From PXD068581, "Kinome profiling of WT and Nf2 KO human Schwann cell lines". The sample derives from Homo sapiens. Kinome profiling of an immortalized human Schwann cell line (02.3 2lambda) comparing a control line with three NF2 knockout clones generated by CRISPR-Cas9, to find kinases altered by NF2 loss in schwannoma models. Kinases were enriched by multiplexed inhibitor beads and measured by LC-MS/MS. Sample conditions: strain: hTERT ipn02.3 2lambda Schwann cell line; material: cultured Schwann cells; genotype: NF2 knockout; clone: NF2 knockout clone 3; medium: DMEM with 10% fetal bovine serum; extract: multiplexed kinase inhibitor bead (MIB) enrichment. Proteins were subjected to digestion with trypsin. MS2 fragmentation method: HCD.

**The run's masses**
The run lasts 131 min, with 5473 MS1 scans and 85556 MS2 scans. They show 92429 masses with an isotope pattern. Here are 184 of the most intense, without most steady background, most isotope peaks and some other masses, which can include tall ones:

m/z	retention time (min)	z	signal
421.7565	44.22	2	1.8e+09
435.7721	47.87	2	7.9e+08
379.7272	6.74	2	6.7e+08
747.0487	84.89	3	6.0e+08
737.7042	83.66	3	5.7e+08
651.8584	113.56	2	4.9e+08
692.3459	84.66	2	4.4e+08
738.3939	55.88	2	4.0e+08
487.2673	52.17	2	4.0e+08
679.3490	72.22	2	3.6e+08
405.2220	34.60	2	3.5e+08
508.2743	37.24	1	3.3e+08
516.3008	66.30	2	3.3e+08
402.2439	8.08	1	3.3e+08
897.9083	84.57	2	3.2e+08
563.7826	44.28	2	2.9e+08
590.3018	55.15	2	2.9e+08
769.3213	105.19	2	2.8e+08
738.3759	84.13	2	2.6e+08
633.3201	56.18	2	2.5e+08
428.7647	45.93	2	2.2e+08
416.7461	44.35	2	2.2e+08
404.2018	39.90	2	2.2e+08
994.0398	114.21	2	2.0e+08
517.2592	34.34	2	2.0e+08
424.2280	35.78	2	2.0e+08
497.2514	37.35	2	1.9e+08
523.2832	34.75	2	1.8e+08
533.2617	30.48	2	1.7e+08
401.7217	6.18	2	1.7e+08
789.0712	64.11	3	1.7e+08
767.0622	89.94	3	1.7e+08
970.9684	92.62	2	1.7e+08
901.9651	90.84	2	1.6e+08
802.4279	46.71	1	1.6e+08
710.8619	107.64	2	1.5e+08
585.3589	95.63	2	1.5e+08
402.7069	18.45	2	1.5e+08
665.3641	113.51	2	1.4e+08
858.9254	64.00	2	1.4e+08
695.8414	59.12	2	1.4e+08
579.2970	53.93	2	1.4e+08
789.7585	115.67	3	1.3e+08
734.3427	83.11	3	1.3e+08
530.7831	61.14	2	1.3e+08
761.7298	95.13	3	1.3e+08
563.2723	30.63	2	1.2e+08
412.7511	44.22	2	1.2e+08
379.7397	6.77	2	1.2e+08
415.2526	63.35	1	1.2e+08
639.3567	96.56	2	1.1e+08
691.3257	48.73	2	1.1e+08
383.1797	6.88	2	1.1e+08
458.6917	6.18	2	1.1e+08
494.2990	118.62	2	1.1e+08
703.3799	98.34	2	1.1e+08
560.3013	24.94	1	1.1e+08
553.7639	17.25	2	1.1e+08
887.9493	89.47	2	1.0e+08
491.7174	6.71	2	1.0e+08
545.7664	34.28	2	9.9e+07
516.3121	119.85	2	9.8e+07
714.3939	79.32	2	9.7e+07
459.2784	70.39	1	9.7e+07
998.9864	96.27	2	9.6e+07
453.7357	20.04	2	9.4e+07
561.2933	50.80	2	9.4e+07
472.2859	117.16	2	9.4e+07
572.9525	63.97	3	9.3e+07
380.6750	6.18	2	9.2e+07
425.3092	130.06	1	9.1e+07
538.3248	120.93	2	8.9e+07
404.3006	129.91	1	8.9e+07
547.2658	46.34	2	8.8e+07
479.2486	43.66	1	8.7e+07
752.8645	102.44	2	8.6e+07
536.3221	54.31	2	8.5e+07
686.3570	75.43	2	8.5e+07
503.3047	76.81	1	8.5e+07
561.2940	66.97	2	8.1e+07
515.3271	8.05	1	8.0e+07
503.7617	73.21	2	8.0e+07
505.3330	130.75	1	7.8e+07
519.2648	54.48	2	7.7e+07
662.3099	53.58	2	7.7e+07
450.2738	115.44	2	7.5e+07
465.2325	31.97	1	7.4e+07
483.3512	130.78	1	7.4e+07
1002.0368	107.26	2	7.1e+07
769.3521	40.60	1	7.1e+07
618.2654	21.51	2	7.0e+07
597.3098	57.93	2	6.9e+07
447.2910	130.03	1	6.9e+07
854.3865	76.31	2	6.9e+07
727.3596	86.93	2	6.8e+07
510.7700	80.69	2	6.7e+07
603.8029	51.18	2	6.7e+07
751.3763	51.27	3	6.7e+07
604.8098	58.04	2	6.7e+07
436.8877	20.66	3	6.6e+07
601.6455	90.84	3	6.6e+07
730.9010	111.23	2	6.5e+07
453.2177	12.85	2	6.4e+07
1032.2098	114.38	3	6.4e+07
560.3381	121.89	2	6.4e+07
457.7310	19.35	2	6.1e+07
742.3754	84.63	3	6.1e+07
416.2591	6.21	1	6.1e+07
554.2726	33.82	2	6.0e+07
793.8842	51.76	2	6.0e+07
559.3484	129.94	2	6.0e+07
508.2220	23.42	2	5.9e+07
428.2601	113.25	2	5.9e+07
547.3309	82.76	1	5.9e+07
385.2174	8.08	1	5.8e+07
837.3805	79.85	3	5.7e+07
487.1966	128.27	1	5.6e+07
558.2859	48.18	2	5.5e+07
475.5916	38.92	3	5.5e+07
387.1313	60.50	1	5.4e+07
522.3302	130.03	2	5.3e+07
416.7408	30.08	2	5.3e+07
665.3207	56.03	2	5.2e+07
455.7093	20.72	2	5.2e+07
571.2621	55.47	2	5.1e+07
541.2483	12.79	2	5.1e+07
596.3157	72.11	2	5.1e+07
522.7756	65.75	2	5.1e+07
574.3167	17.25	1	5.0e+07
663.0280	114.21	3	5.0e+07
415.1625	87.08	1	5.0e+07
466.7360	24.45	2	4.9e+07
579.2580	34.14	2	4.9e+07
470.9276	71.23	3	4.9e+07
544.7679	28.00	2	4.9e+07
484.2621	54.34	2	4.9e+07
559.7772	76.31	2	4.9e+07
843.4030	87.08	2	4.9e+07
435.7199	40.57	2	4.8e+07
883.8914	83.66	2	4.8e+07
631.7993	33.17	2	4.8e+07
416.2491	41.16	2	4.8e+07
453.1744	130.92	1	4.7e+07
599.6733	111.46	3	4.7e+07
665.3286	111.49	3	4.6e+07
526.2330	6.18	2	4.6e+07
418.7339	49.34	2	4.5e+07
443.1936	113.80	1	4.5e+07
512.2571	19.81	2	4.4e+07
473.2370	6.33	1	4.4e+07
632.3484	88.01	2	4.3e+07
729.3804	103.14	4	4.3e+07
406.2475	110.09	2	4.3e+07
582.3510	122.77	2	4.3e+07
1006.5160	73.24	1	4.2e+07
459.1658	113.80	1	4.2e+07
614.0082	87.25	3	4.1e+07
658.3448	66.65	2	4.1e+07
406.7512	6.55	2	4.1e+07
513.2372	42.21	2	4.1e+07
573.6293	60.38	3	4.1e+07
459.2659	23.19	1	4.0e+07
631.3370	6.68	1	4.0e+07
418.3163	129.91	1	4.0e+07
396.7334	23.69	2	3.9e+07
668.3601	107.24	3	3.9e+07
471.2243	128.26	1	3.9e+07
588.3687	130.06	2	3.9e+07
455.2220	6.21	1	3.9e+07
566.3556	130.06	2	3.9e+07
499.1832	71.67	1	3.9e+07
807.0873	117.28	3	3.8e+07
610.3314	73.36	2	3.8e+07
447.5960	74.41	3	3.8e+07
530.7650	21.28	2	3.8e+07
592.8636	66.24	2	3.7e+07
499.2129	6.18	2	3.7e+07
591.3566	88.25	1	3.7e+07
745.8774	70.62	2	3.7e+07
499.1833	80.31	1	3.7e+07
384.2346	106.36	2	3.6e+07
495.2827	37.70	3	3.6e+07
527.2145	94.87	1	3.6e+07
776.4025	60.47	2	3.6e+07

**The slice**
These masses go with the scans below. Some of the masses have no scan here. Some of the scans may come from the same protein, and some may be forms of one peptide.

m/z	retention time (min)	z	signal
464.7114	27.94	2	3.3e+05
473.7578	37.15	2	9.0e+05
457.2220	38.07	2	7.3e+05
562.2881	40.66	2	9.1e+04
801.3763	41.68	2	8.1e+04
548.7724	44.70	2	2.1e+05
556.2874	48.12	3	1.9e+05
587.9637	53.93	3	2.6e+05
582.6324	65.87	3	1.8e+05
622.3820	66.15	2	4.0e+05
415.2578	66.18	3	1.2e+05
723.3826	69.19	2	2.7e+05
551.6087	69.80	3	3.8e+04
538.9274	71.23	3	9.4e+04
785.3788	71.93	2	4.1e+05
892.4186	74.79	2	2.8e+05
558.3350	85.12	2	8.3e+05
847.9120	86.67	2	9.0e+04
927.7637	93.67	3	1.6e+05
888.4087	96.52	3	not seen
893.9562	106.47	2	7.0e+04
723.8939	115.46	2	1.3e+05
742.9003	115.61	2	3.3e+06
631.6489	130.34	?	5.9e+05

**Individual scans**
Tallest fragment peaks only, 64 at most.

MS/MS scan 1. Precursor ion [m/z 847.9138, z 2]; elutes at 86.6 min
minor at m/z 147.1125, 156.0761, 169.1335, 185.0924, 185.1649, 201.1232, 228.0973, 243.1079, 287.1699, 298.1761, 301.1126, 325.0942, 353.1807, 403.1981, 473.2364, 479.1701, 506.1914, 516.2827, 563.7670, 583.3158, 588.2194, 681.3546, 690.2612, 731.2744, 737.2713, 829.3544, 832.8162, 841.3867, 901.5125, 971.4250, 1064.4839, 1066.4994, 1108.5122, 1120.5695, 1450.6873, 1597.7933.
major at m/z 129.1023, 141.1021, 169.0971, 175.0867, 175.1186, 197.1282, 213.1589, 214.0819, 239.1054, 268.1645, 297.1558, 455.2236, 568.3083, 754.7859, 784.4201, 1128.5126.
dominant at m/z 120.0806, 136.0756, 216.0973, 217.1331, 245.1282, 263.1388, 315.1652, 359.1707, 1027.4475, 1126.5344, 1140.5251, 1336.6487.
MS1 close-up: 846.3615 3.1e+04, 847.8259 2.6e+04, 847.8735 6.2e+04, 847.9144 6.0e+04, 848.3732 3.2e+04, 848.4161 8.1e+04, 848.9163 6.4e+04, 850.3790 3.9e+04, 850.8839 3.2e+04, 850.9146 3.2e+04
What each peak is:
mz,ion
175.1186,y1 +R
841.3867,y6
1027.4475,y8 +GE
1140.5251,y9 +L
1336.6487,y11 +PV
1450.6873,y12 +N
245.1282,b2 +PF
359.1707,b3 +N
217.1331,a2
120.0806,F immonium
136.0756,Y immonium
Peptide: PFNPVLGETYEC[Carbamidomethyl]IR
Assignment confidence: very strong
Other possibilities: none
From: Oxysterol-binding protein-related protein 3 (OSBPL3, Q9H4L5) (or a close relative)

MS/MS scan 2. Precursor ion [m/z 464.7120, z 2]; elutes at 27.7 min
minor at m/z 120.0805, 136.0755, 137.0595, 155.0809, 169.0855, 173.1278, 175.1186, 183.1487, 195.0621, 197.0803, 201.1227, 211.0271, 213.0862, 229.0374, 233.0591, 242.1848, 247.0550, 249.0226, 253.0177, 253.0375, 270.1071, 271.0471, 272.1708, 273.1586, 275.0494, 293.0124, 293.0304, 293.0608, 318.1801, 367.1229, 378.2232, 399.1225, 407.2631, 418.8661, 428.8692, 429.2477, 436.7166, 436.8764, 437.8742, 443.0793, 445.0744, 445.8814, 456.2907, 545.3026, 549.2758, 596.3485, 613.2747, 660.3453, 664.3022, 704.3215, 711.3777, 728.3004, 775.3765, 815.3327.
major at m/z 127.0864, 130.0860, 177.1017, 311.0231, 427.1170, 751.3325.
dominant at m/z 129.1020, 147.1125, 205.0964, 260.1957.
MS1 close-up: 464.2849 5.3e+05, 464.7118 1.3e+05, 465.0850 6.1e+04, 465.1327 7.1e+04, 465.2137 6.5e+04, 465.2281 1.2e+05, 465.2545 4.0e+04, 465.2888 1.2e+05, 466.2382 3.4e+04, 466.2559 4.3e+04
What each peak is:
mz,ion
175.1186,y1 +R
613.2747,y5
728.3004,y6 +D
815.3327,y7 +S
201.1227,b2 +IS
549.2758,y5-CH4SO
664.3022,y6-CH4SO
751.3325,y7-CH4SO
173.1278,a2
120.0805,F immonium
Peptide: ISDFGM[Oxidation]SR
Assignment confidence: strong
Other possibilities: none
From: Tyrosine-protein kinase Fer (FER, P16591) (or a close relative)

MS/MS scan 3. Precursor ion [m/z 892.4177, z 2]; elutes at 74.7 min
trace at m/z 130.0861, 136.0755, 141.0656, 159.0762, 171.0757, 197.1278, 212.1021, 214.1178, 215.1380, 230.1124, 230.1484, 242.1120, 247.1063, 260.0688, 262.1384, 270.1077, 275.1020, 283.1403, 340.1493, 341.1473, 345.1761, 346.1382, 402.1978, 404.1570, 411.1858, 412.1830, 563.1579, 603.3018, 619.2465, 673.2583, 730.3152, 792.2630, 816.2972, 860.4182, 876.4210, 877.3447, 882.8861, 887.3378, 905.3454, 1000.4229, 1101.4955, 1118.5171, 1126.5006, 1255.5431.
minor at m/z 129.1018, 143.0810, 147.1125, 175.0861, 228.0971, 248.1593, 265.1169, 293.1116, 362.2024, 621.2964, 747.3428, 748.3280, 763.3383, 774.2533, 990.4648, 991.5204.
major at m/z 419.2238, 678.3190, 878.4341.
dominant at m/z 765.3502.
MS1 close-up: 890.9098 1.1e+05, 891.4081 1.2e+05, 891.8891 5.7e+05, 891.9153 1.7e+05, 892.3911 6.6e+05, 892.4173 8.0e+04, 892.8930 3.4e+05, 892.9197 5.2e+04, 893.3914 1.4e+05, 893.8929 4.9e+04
What each peak is:
mz,ion
147.1125,y1 +K
262.1384,y2 +D
603.3018,y5 +NQV
763.3383,y6 +C[Carbamidomethyl]
876.4210,y7 +L
990.4648,y8 +N
1118.5171,y9 +Q
293.1116,b2 +EY
129.1018,y1-H2O
130.0861,y1-NH3
1101.4955,y9-NH3
275.1020,b2-H2O
346.1382,b3-H2O
265.1169,a2
136.0755,Y immonium
Peptide: EYASTLQNLC[Carbamidomethyl]NQVDK isolated at M+1
Assignment confidence: strong
Other possibilities: none
From: Tyrosine-protein kinase Fer (FER, P16591)

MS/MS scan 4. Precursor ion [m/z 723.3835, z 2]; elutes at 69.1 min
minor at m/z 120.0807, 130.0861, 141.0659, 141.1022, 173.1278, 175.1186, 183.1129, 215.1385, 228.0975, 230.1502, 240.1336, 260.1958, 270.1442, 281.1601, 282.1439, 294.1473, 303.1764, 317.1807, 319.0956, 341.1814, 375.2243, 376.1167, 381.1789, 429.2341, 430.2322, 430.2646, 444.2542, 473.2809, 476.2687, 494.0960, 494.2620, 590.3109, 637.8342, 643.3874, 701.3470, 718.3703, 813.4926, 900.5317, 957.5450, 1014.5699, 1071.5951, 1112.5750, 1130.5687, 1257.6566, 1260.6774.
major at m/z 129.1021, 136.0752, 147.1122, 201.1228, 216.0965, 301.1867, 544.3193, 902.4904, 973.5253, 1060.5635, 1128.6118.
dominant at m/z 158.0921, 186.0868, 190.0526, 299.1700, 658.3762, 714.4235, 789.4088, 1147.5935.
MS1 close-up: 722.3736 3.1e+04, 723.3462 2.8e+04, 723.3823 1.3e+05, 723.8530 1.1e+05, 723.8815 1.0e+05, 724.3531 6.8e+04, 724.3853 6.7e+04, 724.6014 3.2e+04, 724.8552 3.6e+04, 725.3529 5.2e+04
What each peak is:
mz,ion
147.1122,y1 +K
260.1958,y2 +L
375.2243,y3 +D
476.2687,y4 +T
590.3109,y5 +N
718.3703,y6 +Q
789.4088,y7 +A
902.4904,y8 +L
973.5253,y9 +A
1060.5635,y10 +S
1147.5935,y11 +S
1260.6774,y12 +L
186.0868,b2 +NA
299.1700,b3 +L
129.1021,y1-H2O
130.0861,y1-NH3
701.3470,y6-NH3
1130.5687,y11-NH3
281.1601,b3-H2O
282.1439,b3-NH3
158.0921,a2
173.1278,int. LS-CO
183.1129,int. LS-H2O
201.1228,int. LS
216.0965,int. NT
Peptide: NALSSALAQNTDLK
Assignment confidence: very strong
Other possibilities: none
From: Oxysterol-binding protein-related protein 3 (OSBPL3, Q9H4L5)

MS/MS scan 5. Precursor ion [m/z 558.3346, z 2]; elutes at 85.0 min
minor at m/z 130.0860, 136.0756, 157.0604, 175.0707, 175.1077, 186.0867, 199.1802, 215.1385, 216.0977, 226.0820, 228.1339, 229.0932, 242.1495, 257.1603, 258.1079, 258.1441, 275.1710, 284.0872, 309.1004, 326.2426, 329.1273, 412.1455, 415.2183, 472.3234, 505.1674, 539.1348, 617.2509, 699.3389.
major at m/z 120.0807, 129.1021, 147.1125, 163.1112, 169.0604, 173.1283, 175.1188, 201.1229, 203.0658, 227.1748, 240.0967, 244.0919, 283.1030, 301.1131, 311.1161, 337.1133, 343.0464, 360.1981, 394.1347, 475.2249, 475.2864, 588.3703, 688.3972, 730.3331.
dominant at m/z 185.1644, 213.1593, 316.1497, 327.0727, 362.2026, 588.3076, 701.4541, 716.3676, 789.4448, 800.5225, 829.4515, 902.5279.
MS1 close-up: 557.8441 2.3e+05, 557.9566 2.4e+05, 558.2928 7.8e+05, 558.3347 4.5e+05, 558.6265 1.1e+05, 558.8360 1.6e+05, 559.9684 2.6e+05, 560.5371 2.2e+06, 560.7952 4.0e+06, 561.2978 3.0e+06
What each peak is:
mz,ion
147.1125,y1 +K
275.1710,y2 +Q
362.2026,y3 +S
475.2864,y4 +L
588.3703,y5 +L
701.4541,y6 +L
800.5225,y7 +V
203.0658,b2 +SD
316.1497,b3 +I
415.2183,b4 +V
129.1021,y1-H2O
130.0860,y1-NH3
257.1603,y2-H2O
258.1441,y2-NH3
175.0707,a2
326.2426,int. IVL
Peptide: SDIVLLLSQK
Assignment confidence: very strong
Other possibilities: none
From: Tyrosine-protein kinase Fer (FER, P16591)

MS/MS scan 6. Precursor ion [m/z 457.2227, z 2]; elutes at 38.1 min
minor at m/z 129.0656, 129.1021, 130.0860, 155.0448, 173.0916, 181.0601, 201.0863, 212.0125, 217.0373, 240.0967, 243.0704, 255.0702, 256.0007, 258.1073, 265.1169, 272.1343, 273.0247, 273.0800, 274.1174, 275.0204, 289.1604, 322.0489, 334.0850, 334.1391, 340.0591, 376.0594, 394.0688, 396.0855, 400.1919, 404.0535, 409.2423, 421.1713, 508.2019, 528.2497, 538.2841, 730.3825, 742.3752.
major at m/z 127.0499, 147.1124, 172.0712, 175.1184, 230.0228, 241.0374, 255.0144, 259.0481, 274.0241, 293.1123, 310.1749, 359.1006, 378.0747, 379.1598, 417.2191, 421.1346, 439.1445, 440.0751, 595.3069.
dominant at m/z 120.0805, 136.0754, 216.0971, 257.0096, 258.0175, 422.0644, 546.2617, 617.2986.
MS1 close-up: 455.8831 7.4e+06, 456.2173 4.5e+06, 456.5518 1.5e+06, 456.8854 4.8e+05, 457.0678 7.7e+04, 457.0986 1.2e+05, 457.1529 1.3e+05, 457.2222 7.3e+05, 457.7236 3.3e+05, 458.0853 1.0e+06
What each peak is:
mz,ion
147.1124,y1 +K
310.1749,y2 +Y
409.2423,y3 +V
538.2841,y4 +E
595.3069,y5 +G
742.3752,y6 +F
172.0712,b2 +GN
129.1021,y1-H2O
130.0860,y1-NH3
155.0448,b2-NH3
120.0805,F immonium
136.0754,Y immonium
Peptide: GNFGEVYK
Assignment confidence: very strong
Other possibilities: none
From: Tyrosine-protein kinase Fer (FER, P16591)

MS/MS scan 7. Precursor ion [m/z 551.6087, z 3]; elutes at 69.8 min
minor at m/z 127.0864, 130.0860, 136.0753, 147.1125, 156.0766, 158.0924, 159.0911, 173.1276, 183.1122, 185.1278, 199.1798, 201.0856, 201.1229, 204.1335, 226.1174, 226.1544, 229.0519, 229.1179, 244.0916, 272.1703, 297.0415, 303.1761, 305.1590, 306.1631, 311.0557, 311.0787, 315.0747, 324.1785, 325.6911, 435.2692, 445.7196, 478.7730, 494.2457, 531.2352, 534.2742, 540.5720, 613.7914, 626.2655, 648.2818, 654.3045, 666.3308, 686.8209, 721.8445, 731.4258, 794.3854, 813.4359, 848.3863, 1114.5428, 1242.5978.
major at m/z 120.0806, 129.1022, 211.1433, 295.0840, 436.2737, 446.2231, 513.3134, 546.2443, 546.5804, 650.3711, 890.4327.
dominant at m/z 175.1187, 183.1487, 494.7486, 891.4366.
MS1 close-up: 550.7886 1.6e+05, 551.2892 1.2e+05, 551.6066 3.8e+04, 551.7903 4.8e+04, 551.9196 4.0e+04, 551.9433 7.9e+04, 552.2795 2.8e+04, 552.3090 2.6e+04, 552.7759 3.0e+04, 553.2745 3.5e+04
What each peak is:
mz,ion
175.1187,y1 +R
272.1703,y2 +P
513.3134,y5 +GAI
650.3711,y6 +H
325.6911,y6^2
813.4359,y7 +Y
1114.5428,y9 +DW
1242.5978,y10 +Q
721.8445,y12^2 +AE
211.1433,b2 +PL
654.3045,b6
158.0924,y1-NH3
626.2655,b11-NH3^2
183.1487,a2
136.0753,Y immonium
159.0911,W immonium
Peptide: PLAEQDWYHGAIPR
Assignment confidence: very strong
Other possibilities: none
From: Tyrosine-protein kinase Fer (FER, P16591)

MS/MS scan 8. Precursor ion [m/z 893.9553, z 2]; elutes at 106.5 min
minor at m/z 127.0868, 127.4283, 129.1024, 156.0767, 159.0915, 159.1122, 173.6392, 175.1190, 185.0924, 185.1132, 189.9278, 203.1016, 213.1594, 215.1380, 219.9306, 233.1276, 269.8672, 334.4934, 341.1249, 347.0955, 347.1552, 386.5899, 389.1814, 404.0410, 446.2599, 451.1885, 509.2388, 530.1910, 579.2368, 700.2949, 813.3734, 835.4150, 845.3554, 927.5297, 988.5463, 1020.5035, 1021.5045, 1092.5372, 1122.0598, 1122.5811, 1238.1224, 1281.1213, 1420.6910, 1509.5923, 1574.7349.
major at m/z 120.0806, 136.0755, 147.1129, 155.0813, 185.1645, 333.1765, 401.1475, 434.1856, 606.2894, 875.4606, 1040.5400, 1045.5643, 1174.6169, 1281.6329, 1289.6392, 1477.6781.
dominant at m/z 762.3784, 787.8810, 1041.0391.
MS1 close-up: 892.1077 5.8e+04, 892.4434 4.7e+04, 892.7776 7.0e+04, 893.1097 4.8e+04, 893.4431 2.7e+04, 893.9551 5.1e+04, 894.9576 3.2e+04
What each peak is:
mz,ion
147.1129,y1 +K
333.1765,y3 +GE
446.2599,y4 +I
606.2894,y5 +C[Carbamidomethyl]
762.3784,y7 +GV
875.4606,y8 +L
988.5463,y9 +L
1045.5643,y10 +G
1174.6169,y11 +E
1289.6392,y12 +D
1420.6910,y13 +M
1574.7349,y15 +PG
787.8810,y15^2
213.1594,b2 +VI
129.1024,y1-H2O
835.4150,y16-H2O^2
185.1645,a2
127.0868,int. PG-CO
155.0813,int. PG
401.1475,int. PGMD
530.1910,int. PGMDE
Peptide: VIPGMDEGLLGVC[Carbamidomethyl]IGEK
Assignment confidence: very strong
Other possibilities: none
From: Peptidyl-prolyl cis-trans isomerase FKBP9 (FKBP9, O95302)

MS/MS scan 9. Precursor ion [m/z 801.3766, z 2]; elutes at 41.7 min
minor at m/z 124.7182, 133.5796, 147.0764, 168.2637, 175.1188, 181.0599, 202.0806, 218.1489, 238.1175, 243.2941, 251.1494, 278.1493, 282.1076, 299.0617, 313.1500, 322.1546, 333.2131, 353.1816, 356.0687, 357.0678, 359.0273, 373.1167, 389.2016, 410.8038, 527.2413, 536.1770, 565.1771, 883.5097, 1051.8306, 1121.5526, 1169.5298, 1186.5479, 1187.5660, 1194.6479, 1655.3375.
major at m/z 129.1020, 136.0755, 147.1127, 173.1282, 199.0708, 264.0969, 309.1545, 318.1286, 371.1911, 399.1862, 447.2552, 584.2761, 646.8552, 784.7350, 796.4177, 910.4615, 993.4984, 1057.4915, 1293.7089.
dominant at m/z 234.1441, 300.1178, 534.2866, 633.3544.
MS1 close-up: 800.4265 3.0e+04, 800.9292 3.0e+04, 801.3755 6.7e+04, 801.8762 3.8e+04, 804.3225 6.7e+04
What each peak is:
mz,ion
147.1127,y1 +K
234.1441,y2 +S
333.2131,y3 +V
447.2552,y4 +N
534.2866,y5 +S
633.3544,y6 +V
796.4177,y7 +Y
910.4615,y8 +N
1057.4915,y9 +M[Oxidation]
318.1286,b3 +EST
129.1020,y1-H2O
993.4984,y9-CH4SO
1121.5526,y10-CH4SO
584.2761,y10-H2O^2
199.0708,b2-H2O
300.1178,b3-H2O
399.1862,b4-H2O
527.2413,b5-H2O
202.0806,int. SN
136.0755,Y immonium
Peptide: ESTVQM[Oxidation]NYVSNVSK
Assignment confidence: very strong
Other possibilities: none
From: Tyrosine-protein kinase Fer (FER, P16591)

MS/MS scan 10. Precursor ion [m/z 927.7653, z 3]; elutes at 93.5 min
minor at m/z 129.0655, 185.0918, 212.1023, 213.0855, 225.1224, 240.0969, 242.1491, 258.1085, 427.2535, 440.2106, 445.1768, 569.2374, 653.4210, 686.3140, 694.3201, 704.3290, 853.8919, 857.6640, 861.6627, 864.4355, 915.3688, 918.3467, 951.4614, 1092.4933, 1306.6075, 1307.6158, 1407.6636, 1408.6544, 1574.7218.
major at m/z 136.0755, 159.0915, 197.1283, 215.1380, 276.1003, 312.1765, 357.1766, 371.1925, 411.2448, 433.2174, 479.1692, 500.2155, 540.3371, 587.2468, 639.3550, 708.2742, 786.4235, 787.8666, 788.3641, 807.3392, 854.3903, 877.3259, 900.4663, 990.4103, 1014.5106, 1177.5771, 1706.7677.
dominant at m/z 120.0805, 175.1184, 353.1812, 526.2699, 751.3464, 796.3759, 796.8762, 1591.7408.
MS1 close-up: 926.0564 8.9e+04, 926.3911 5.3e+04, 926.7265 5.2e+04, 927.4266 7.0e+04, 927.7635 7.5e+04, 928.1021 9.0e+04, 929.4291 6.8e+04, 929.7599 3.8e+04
What each peak is:
mz,ion
175.1184,y1 +R
312.1765,y2 +H
411.2448,y3 +V
526.2699,y4 +D
639.3550,y5 +I
786.4235,y6 +F
900.4663,y7 +N
1014.5106,y8 +N
1177.5771,y9 +Y
1306.6075,y10 +E
1407.6636,y11 +T
1591.7408,y13 +PS
796.3759,y13^2
1706.7677,y14 +D
853.8919,y14^2
371.1925,b3 +EIQ
704.3290,b6 +M[Oxidation]SV
1574.7218,y13-NH3
787.8666,y13-NH3^2
225.1224,b2-H2O
353.1812,b3-H2O
500.2155,b4-H2O
587.2468,b5-H2O
686.3140,b6-H2O
215.1380,a2
185.0918,int. PS
213.0855,int. DP
240.0969,int. EQ-H2O
242.1491,int. IQ
258.1085,int. EQ
276.1003,int. QM[Oxidation]
357.1766,int. VEQ
120.0805,F immonium
136.0755,Y immonium
788.3641,y13-NH3^2 isotope
796.8762,y13^2 isotope
854.3903,y14^2 isotope
1307.6158,y10 isotope
Peptide: EIQM[Oxidation]SVEQIDPSTEYNNFIDVHR isolated at M+1
Assignment confidence: very strong
Other possibilities: none
From: Tyrosine-protein kinase Fer (FER, P16591)

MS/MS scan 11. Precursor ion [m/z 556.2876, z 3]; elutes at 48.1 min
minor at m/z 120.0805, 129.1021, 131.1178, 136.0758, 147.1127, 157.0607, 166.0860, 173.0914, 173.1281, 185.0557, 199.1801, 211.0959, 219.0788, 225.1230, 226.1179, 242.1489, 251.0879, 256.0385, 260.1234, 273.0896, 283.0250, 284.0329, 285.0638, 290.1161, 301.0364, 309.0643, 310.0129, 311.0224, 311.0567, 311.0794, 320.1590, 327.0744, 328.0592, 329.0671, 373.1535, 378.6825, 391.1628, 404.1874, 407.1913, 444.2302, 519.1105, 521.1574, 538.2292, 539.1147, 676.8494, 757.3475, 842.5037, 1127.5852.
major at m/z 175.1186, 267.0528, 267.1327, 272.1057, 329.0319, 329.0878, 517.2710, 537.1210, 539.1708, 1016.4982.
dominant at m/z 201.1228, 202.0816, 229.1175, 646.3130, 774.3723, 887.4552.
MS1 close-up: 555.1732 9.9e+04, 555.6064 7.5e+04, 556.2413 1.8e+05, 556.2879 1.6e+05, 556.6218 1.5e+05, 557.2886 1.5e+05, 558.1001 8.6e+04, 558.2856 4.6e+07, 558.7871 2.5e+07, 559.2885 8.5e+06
What each peak is:
mz,ion
147.1127,y1 +K
1127.5852,y9
676.8494,y11^2 +PQ
202.0816,b2 +SN
129.1021,y1-H2O
185.0557,b2-NH3
136.0758,Y immonium
Peptide: SNIPQLIDHHYTTK
Assignment confidence: weak
Other possibilities: none
From: Tyrosine-protein kinase Fer (FER, P16591), if the peptide is right

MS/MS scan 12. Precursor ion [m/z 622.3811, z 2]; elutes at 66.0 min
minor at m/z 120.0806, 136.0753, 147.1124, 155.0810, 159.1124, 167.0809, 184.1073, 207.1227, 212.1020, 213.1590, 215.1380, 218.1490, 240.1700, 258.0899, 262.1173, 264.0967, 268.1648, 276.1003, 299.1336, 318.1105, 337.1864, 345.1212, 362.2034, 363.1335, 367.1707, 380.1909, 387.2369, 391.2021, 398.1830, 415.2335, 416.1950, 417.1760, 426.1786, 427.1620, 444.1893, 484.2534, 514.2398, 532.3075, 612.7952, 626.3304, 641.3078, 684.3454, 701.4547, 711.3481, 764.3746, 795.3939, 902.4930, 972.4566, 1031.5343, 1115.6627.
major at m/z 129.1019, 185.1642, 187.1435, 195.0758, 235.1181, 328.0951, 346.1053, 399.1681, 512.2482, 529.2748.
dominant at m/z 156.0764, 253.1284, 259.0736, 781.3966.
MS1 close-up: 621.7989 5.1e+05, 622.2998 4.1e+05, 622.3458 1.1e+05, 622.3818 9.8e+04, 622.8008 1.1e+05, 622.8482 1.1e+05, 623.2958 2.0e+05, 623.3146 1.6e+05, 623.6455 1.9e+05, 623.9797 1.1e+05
Compared with scan 5, this peptide measures about 128.09 Da heavier. Shared peaks include that scan's y1, y3 and y6.
What each peak is:
mz,ion
147.1124,y1 +K
362.2034,y3 +SQ
701.4547,y6 +LLL
1115.6627,y10
129.1019,y1-H2O
Peptide: KSDIVLLLSQK
Assignment confidence: strong
Other possibilities: none
From: Tyrosine-protein kinase Fer (FER, P16591)

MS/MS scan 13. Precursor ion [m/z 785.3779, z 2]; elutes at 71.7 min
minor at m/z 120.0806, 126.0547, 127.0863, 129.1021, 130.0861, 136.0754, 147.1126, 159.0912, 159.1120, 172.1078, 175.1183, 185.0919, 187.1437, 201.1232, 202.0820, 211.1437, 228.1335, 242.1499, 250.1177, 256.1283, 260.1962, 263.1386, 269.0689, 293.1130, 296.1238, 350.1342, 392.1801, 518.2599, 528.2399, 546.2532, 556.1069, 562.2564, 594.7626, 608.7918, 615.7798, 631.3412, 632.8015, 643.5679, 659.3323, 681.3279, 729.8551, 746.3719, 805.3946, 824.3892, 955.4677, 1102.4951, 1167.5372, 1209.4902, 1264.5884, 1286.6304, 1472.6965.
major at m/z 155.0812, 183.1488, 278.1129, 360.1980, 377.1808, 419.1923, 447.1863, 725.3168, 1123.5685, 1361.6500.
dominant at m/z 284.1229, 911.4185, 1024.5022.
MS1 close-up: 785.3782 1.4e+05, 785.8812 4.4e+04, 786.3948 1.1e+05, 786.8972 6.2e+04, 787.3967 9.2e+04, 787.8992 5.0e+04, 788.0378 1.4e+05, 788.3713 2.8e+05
What each peak is:
mz,ion
175.1183,y1 +R
360.1980,y3 +GQ
562.2564,y5 +SD
725.3168,y6 +Y
824.3892,y7 +V
911.4185,y8 +S
1024.5022,y9 +L
1123.5685,y10 +V
1286.6304,y11 +Y
1472.6965,y13 +GE
155.0812,b2 +PG
284.1229,b3 +E
447.1863,b4 +Y
546.2532,b5 +V
659.3323,b6 +L
746.3719,b7 +S
528.2399,b5-H2O
127.0863,a2
256.1283,a3
419.1923,a4
518.2599,a5
631.3412,a6
201.1232,int. LS
263.1386,int. YV
293.1130,int. EY
350.1342,int. GEY
392.1801,int. EYV
136.0754,Y immonium
Peptide: PGEYVLSVYSDGQR
Assignment confidence: very strong
Other possibilities: none
From: Tyrosine-protein kinase Fer (FER, P16591)

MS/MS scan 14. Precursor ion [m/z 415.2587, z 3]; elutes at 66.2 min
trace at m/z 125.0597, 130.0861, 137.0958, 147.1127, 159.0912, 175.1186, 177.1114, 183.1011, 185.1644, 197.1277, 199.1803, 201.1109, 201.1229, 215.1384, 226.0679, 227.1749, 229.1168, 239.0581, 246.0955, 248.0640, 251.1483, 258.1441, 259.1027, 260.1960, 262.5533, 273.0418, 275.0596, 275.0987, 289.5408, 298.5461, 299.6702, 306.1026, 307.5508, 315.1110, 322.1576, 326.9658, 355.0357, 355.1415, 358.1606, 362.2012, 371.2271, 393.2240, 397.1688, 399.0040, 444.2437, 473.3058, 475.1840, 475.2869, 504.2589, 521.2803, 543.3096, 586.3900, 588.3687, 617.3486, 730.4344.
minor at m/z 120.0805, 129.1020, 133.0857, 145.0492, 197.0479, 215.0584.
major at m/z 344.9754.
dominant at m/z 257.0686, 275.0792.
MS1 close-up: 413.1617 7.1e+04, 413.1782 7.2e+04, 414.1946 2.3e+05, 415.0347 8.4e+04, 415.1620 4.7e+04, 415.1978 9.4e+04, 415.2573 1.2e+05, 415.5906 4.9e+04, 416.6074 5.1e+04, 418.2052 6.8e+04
Against scan 5, this peptide measures about 128.10 Da heavier. Shared peaks include that scan's y1, y3, y4 and y5. Moved by the same mass: that scan's b3 to 444.2437 (b4 here), b4 to 543.3096 (b5 here).
What each peak is:
mz,ion
147.1127,y1 +K
362.2012,y3 +SQ
475.2869,y4 +L
588.3687,y5 +L
444.2437,b4
543.3096,b5 +V
129.1020,y1-H2O
130.0861,y1-NH3
258.1441,y2-NH3
Peptide: KSDIVLLLSQK
Assignment confidence: strong
Other possibilities: none
From: Tyrosine-protein kinase Fer (FER, P16591)

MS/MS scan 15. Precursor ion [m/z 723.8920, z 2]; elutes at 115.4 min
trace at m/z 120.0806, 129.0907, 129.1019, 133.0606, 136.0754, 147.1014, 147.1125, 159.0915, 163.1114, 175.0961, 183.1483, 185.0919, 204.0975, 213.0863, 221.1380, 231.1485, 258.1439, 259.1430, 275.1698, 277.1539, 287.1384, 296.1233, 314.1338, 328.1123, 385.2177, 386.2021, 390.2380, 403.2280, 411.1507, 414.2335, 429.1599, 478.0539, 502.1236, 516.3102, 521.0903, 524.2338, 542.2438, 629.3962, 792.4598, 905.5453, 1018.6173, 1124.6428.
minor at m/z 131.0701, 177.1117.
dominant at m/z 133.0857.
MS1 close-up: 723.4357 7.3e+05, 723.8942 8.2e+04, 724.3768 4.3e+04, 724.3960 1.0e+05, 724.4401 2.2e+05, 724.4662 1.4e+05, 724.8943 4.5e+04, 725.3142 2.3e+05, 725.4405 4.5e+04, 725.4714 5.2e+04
What each peak is:
mz,ion
147.1125,y1 +K
275.1698,y2 +Q
403.2280,y3 +Q
516.3102,y4 +L
629.3962,y5 +L
792.4598,y6 +Y
905.5453,y7 +L
1018.6173,y8 +L
213.0863,b2 +DP
328.1123,b3 +D
429.1599,b4 +T
542.2438,b5 +L
129.1019,y1-H2O
258.1439,y2-NH3
385.2177,y3-H2O
386.2021,y3-NH3
411.1507,b4-H2O
524.2338,b5-H2O
185.0919,a2
136.0754,Y immonium
Peptide: DPDTLLYLLQQK
Assignment confidence: very strong
Other possibilities: none
From: Nuclear receptor-binding factor 2 (NRBF2, Q96F24)

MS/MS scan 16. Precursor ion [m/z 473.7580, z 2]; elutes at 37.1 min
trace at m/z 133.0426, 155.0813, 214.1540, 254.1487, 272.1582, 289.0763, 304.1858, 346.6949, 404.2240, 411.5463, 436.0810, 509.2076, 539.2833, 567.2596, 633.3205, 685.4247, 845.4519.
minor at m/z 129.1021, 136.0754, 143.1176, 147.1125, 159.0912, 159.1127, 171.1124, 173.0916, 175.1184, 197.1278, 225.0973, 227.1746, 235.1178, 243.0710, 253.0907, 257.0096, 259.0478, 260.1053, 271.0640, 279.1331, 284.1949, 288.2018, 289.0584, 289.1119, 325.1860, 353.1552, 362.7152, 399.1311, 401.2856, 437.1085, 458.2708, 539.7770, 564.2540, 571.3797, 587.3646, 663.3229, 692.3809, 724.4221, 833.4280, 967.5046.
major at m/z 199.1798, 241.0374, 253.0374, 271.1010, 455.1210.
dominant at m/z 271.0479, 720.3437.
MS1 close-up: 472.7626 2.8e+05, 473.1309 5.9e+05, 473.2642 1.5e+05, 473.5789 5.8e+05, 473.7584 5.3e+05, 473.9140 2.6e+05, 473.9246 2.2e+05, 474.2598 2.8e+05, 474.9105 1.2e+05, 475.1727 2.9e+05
What each peak is:
mz,ion
175.1184,y1 +R
404.2240,y3 +TQ
564.2540,y4 +C[Carbamidomethyl]
663.3229,y5 +V
720.3437,y6 +G
833.4280,y7 +I
227.1746,b2 +LI
284.1949,b3 +G
199.1798,a2
133.0426,C(cam) immonium
Peptide: LIGVC[Carbamidomethyl]TQR
Assignment confidence: very strong
Other possibilities: none
From: Tyrosine-protein kinase Fer (FER, P16591)
Further peaks fit a co-eluting peptide: VSHQAGDHWLIR, charge 3, m/z 473.58; its peaks: y2 288.2018, y3 401.2856, y4 587.3646, y5 724.4221, y8 967.5046

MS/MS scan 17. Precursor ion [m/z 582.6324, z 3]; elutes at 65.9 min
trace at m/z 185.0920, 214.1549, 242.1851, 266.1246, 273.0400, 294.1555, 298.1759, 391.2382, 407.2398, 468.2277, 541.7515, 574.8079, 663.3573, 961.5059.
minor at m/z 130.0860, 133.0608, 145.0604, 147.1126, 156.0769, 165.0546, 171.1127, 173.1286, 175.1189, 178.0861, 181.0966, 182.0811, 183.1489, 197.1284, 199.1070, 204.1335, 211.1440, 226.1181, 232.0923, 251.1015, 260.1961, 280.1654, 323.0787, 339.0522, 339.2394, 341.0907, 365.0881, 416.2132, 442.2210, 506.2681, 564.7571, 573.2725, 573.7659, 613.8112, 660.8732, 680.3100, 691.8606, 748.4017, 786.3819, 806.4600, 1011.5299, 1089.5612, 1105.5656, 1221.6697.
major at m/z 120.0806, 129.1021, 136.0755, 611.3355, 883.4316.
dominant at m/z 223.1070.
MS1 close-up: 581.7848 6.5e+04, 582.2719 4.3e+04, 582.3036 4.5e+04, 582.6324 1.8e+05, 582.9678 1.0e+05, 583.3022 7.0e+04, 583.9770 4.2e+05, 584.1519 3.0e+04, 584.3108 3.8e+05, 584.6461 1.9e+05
What each peak is:
mz,ion
147.1126,y1 +K
260.1961,y2 +I
391.2382,y3 +M
961.5059,y8
1089.5612,y9 +Q
663.3573,y11^2 +VH
691.8606,y12^2 +G
748.4017,y13^2 +I
251.1015,b2 +SY
613.8112,b11^2
129.1021,y1-H2O
130.0860,y1-NH3
242.1851,y2-H2O
223.1070,a2
294.1555,int. GVH
407.2398,int. IGVH
136.0755,Y immonium
Peptide: SYIGVHQQIEAEMIK
Assignment confidence: very strong
Other possibilities: none
From: Tyrosine-protein kinase Fer (FER, P16591)

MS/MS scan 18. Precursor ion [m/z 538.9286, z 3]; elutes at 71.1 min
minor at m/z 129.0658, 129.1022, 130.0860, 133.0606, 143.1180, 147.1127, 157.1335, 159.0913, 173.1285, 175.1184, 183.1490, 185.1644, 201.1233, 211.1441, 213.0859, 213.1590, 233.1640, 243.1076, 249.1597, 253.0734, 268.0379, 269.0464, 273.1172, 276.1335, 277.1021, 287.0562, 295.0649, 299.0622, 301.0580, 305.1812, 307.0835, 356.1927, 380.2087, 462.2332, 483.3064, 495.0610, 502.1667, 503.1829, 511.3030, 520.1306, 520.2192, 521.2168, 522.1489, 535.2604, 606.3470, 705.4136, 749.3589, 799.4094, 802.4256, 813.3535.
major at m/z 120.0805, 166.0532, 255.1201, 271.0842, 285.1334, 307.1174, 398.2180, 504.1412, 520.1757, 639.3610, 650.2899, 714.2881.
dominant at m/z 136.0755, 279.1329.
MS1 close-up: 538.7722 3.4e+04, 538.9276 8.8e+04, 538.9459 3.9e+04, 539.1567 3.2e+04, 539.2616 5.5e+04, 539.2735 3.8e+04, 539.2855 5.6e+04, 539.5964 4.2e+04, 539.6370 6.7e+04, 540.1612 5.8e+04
What each peak is:
mz,ion
175.1184,y1 +R
714.2881,y5
813.3535,y6 +V
285.1334,b2 +HF
398.2180,b3 +I
511.3030,b4 +I
639.3610,b5 +Q
802.4256,b6 +Y
535.2604,y4-CH4SO
650.2899,y5-CH4SO
749.3589,y6-CH4SO
380.2087,b3-H2O
483.3064,a4
120.0805,F immonium
136.0755,Y immonium
Peptide: HFIIQYVDNM[Oxidation]YR
Assignment confidence: very strong
Other possibilities: none
From: Tyrosine-protein kinase Fer (FER, P16591)

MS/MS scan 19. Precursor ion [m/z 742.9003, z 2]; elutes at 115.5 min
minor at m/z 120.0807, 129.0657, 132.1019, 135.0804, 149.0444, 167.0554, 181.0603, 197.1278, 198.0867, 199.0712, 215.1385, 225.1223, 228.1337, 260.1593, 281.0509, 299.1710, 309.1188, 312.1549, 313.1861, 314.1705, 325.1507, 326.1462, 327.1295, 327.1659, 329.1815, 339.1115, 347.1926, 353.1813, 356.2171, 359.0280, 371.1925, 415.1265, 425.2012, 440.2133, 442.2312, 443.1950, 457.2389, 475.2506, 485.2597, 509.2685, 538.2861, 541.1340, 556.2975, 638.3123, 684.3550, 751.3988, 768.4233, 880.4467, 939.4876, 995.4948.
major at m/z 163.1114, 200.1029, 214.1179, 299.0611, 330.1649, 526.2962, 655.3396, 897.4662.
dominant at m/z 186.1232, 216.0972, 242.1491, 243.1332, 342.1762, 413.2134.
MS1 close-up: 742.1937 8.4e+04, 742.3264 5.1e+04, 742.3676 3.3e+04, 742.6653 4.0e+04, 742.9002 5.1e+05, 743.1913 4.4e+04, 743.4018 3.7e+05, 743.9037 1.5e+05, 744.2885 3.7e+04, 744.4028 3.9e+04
What each peak is:
mz,ion
475.2506,y4
242.1491,b2 +QL
655.3396,b5 +QER
768.4233,b6 +L
897.4662,b7 +E
457.2389,y4-H2O
485.2597,y8-NH3^2
225.1223,b2-NH3
353.1813,b3-NH3
638.3123,b5-NH3
751.3988,b6-NH3
880.4467,b7-NH3
Peptide: QLQERLELAEQK
Assignment confidence: weak
Other possibilities: none
From: Liprin-alpha-1 (PPFIA1, Q13136) (or a close relative), if the peptide is right

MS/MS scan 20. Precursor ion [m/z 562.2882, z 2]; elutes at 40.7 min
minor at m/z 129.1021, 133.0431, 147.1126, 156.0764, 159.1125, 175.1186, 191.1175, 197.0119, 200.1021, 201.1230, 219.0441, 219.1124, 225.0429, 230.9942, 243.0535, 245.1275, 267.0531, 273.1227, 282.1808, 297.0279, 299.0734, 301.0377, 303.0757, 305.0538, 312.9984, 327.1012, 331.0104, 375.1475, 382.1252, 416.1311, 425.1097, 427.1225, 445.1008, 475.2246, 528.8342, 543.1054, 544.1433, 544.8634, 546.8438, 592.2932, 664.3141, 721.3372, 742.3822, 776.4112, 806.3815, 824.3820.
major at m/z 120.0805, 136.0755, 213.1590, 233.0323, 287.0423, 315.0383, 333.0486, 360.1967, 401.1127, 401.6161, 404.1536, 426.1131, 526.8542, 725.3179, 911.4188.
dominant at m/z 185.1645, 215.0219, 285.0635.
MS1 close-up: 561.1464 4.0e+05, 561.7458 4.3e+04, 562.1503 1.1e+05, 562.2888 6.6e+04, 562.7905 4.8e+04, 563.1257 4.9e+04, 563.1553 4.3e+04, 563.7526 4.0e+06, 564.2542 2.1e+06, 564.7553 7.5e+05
Against scan 13, this peptide measures about 446.18 Da lighter. Recurring here: that scan's y1, y3, y6, y7 and y8. Moved by the same mass: that scan's b6 to 213.1590 (b2 here).
What each peak is:
mz,ion
175.1186,y1 +R
360.1967,y3 +GQ
475.2246,y4 +D
725.3179,y6 +YS
824.3820,y7 +V
911.4188,y8 +S
213.1590,b2 +VL
806.3815,y7-H2O
282.1808,b3-H2O
185.1645,a2
136.0755,Y immonium
Peptide: VLSVYSDGQR
Assignment confidence: very strong
Other possibilities: none
From: Tyrosine-protein kinase Fer (FER, P16591)

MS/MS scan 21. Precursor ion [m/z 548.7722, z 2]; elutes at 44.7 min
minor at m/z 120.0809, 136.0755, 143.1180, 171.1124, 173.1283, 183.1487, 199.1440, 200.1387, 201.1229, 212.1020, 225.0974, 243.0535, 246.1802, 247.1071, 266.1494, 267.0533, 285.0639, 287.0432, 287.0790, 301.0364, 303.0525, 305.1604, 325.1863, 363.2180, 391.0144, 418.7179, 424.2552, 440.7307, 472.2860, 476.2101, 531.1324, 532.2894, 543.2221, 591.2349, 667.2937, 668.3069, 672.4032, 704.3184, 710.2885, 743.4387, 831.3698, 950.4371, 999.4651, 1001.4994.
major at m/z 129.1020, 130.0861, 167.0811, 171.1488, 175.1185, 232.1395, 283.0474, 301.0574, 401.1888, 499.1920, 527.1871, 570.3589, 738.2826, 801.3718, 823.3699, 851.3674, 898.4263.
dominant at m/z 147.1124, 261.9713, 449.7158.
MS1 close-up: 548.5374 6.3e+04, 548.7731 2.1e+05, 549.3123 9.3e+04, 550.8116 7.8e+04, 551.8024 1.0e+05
What each peak is:
mz,ion
147.1124,y1 +K
246.1802,y2 +V
570.3589,y5 +PNI
527.1871,b4
738.2826,b6 +PN
851.3674,b7 +I
950.4371,b8 +V
129.1020,y1-H2O
130.0861,y1-NH3
247.1071,a2
499.1920,a4
710.2885,a6
823.3699,a7
325.1863,int. PNI
424.2552,int. PNIV
136.0755,Y immonium
Peptide: [Gln->pyro-Glu]-QYDHPNIVK
Assignment confidence: strong
Other possibilities: none
From: Tyrosine-protein kinase Fer (FER, P16591)
Further peaks fit a co-eluting peptide: VVPPLDEDGR, charge 2, m/z 548.78; its peaks: y1 175.1185, b2 199.1440, y2 232.1395, y4 476.2101, y5 591.2349, y6 704.3184, y7 801.3718, y8 898.4263

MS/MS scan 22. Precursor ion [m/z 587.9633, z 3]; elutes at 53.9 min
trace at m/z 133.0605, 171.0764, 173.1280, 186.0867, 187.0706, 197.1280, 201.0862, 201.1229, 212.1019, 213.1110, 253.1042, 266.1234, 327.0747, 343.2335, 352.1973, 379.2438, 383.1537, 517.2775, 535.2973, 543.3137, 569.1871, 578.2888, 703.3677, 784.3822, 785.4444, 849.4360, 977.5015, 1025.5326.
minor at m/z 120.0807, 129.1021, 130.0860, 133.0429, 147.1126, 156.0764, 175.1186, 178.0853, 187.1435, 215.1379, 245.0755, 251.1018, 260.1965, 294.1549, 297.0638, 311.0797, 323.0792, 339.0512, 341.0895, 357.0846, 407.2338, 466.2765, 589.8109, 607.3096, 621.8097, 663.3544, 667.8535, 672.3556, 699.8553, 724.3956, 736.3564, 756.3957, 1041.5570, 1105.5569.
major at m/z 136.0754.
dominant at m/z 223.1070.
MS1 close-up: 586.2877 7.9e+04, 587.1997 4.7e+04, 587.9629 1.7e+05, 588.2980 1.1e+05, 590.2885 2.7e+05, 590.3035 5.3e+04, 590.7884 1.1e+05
Compared with scan 17, the neutral mass is about 15.99 Da heavier. Recurring here: scan 17's b2, y1 and y2. Moved by the same mass, divided by the ion's charge: that scan's y3 to 407.2338, y8 to 977.5015, y9 to 1105.5569, y12^2 to 699.8553, y13^2 to 756.3957.
What each peak is:
mz,ion
147.1126,y1 +K
260.1965,y2 +I
407.2338,y3 +M[Oxidation]
607.3096,y5 +AE
736.3564,y6 +E
849.4360,y7 +I
977.5015,y8 +Q
1105.5569,y9 +Q
621.8097,y10^2 +H
699.8553,y12^2 +GV
756.3957,y13^2 +I
251.1018,b2 +SY
578.2888,b10^2
129.1021,y1-H2O
130.0860,y1-NH3
343.2335,y3-CH4SO
543.3137,y5-CH4SO
672.3556,y6-CH4SO
785.4444,y7-CH4SO
1041.5570,y9-CH4SO
589.8109,y10-CH4SO^2
667.8535,y12-CH4SO^2
724.3956,y13-CH4SO^2
223.1070,a2
201.0862,int. EA
266.1234,int. HQ
294.1549,int. GVH
136.0754,Y immonium
Peptide: SYIGVHQQIEAEM[Oxidation]IK
Assignment confidence: very strong
Other possibilities: none
From: Tyrosine-protein kinase Fer (FER, P16591)

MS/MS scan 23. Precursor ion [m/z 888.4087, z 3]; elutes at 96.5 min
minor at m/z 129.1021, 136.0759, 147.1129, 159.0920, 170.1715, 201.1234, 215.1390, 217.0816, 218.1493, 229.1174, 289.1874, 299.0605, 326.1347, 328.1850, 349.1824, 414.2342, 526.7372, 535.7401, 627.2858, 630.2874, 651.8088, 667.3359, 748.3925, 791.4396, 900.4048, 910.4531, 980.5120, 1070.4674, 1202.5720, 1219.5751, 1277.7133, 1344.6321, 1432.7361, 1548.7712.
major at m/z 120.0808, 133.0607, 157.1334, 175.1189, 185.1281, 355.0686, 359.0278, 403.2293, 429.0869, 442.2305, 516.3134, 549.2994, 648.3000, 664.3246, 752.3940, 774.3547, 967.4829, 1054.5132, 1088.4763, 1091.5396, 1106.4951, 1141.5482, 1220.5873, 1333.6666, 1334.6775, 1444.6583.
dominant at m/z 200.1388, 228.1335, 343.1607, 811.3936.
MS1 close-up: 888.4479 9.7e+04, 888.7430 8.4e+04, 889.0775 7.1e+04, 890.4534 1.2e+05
What each peak is:
mz,ion
175.1189,y1 +R
349.1824,y3 +SS
549.2994,y5 +SI
664.3246,y6 +D
811.3936,y7 +F
910.4531,y8 +V
967.4829,y9 +G
1054.5132,y10 +S
1141.5482,y11 +S
1444.6583,y14 +TDS
229.1174,b2 +EV
343.1607,b3 +N
627.2858,b5 +HF
774.3547,b6 +F
1106.4951,b10
1219.5751,b11 +I
326.1347,b3-NH3
900.4048,b8-H2O
1088.4763,b10-H2O
651.8088,b12-H2O^2
201.1234,a2
120.0808,F immonium
Peptide: EVNHFFSGSTITDSSSGVFDSISSR
Assignment confidence: very strong
Other possibilities: none
From: Oxysterol-binding protein-related protein 3 (OSBPL3, Q9H4L5)

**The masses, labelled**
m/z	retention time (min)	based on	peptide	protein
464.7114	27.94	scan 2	ISDFGM[Oxidation]SR	FER (or a close relative)
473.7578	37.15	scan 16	LIGVC[Carbamidomethyl]TQR	FER
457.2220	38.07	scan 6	GNFGEVYK	FER
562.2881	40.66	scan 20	VLSVYSDGQR	FER
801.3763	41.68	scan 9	ESTVQM[Oxidation]NYVSNVSK	FER
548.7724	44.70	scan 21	[Gln->pyro-Glu]-QYDHPNIVK	FER
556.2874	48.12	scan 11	SNIPQLIDHHYTTK (only a guess)	FER, if the peptide is right
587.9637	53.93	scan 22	SYIGVHQQIEAEM[Oxidation]IK	FER
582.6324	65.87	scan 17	SYIGVHQQIEAEMIK	FER
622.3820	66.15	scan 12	KSDIVLLLSQK	FER
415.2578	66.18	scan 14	KSDIVLLLSQK	FER
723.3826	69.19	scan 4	NALSSALAQNTDLK	OSBPL3
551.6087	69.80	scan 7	PLAEQDWYHGAIPR	FER
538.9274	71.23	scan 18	HFIIQYVDNM[Oxidation]YR	FER
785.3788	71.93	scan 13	PGEYVLSVYSDGQR	FER
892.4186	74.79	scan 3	EYASTLQNLC[Carbamidomethyl]NQVDK isolated at M+1	FER
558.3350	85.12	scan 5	SDIVLLLSQK	FER
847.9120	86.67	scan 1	PFNPVLGETYEC[Carbamidomethyl]IR	OSBPL3 (or a close relative)
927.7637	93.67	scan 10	EIQM[Oxidation]SVEQIDPSTEYNNFIDVHR isolated at M+1	FER
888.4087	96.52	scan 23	EVNHFFSGSTITDSSSGVFDSISSR	OSBPL3
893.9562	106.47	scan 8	VIPGMDEGLLGVC[Carbamidomethyl]IGEK	FKBP9
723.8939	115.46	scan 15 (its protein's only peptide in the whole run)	DPDTLLYLLQQK	NRBF2 (rests on one peptide)
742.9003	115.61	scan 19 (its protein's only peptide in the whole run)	QLQERLELAEQK (uncertain)	PPFIA1 (or a close relative), if the peptide is right (rests on one peptide)
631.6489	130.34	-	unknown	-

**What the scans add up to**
- Scans 1, 4 and 23: 3 peptides of Oxysterol-binding protein-related protein 3 (OSBPL3, Q9H4L5). These scans cover residues 158-182, 382-395 and 604-617 of its 887 residues. 1 of the peptides could also come from a close relative.
- Scans 2, 3, 5, 6, 7, 9, 10, 12, 13, 14, 16, 17, 18, 20, 21 and 22: 14 peptides of Tyrosine-protein kinase Fer (FER, P16591). These scans cover residues 41-69, 113-127, 246-268, 347-357, 454-467, 489-502, 504-515, 572-579, 614-630 and 700-707 of its 822 residues. 1 of the peptides could also come from a close relative. Scan 11 may belong here too.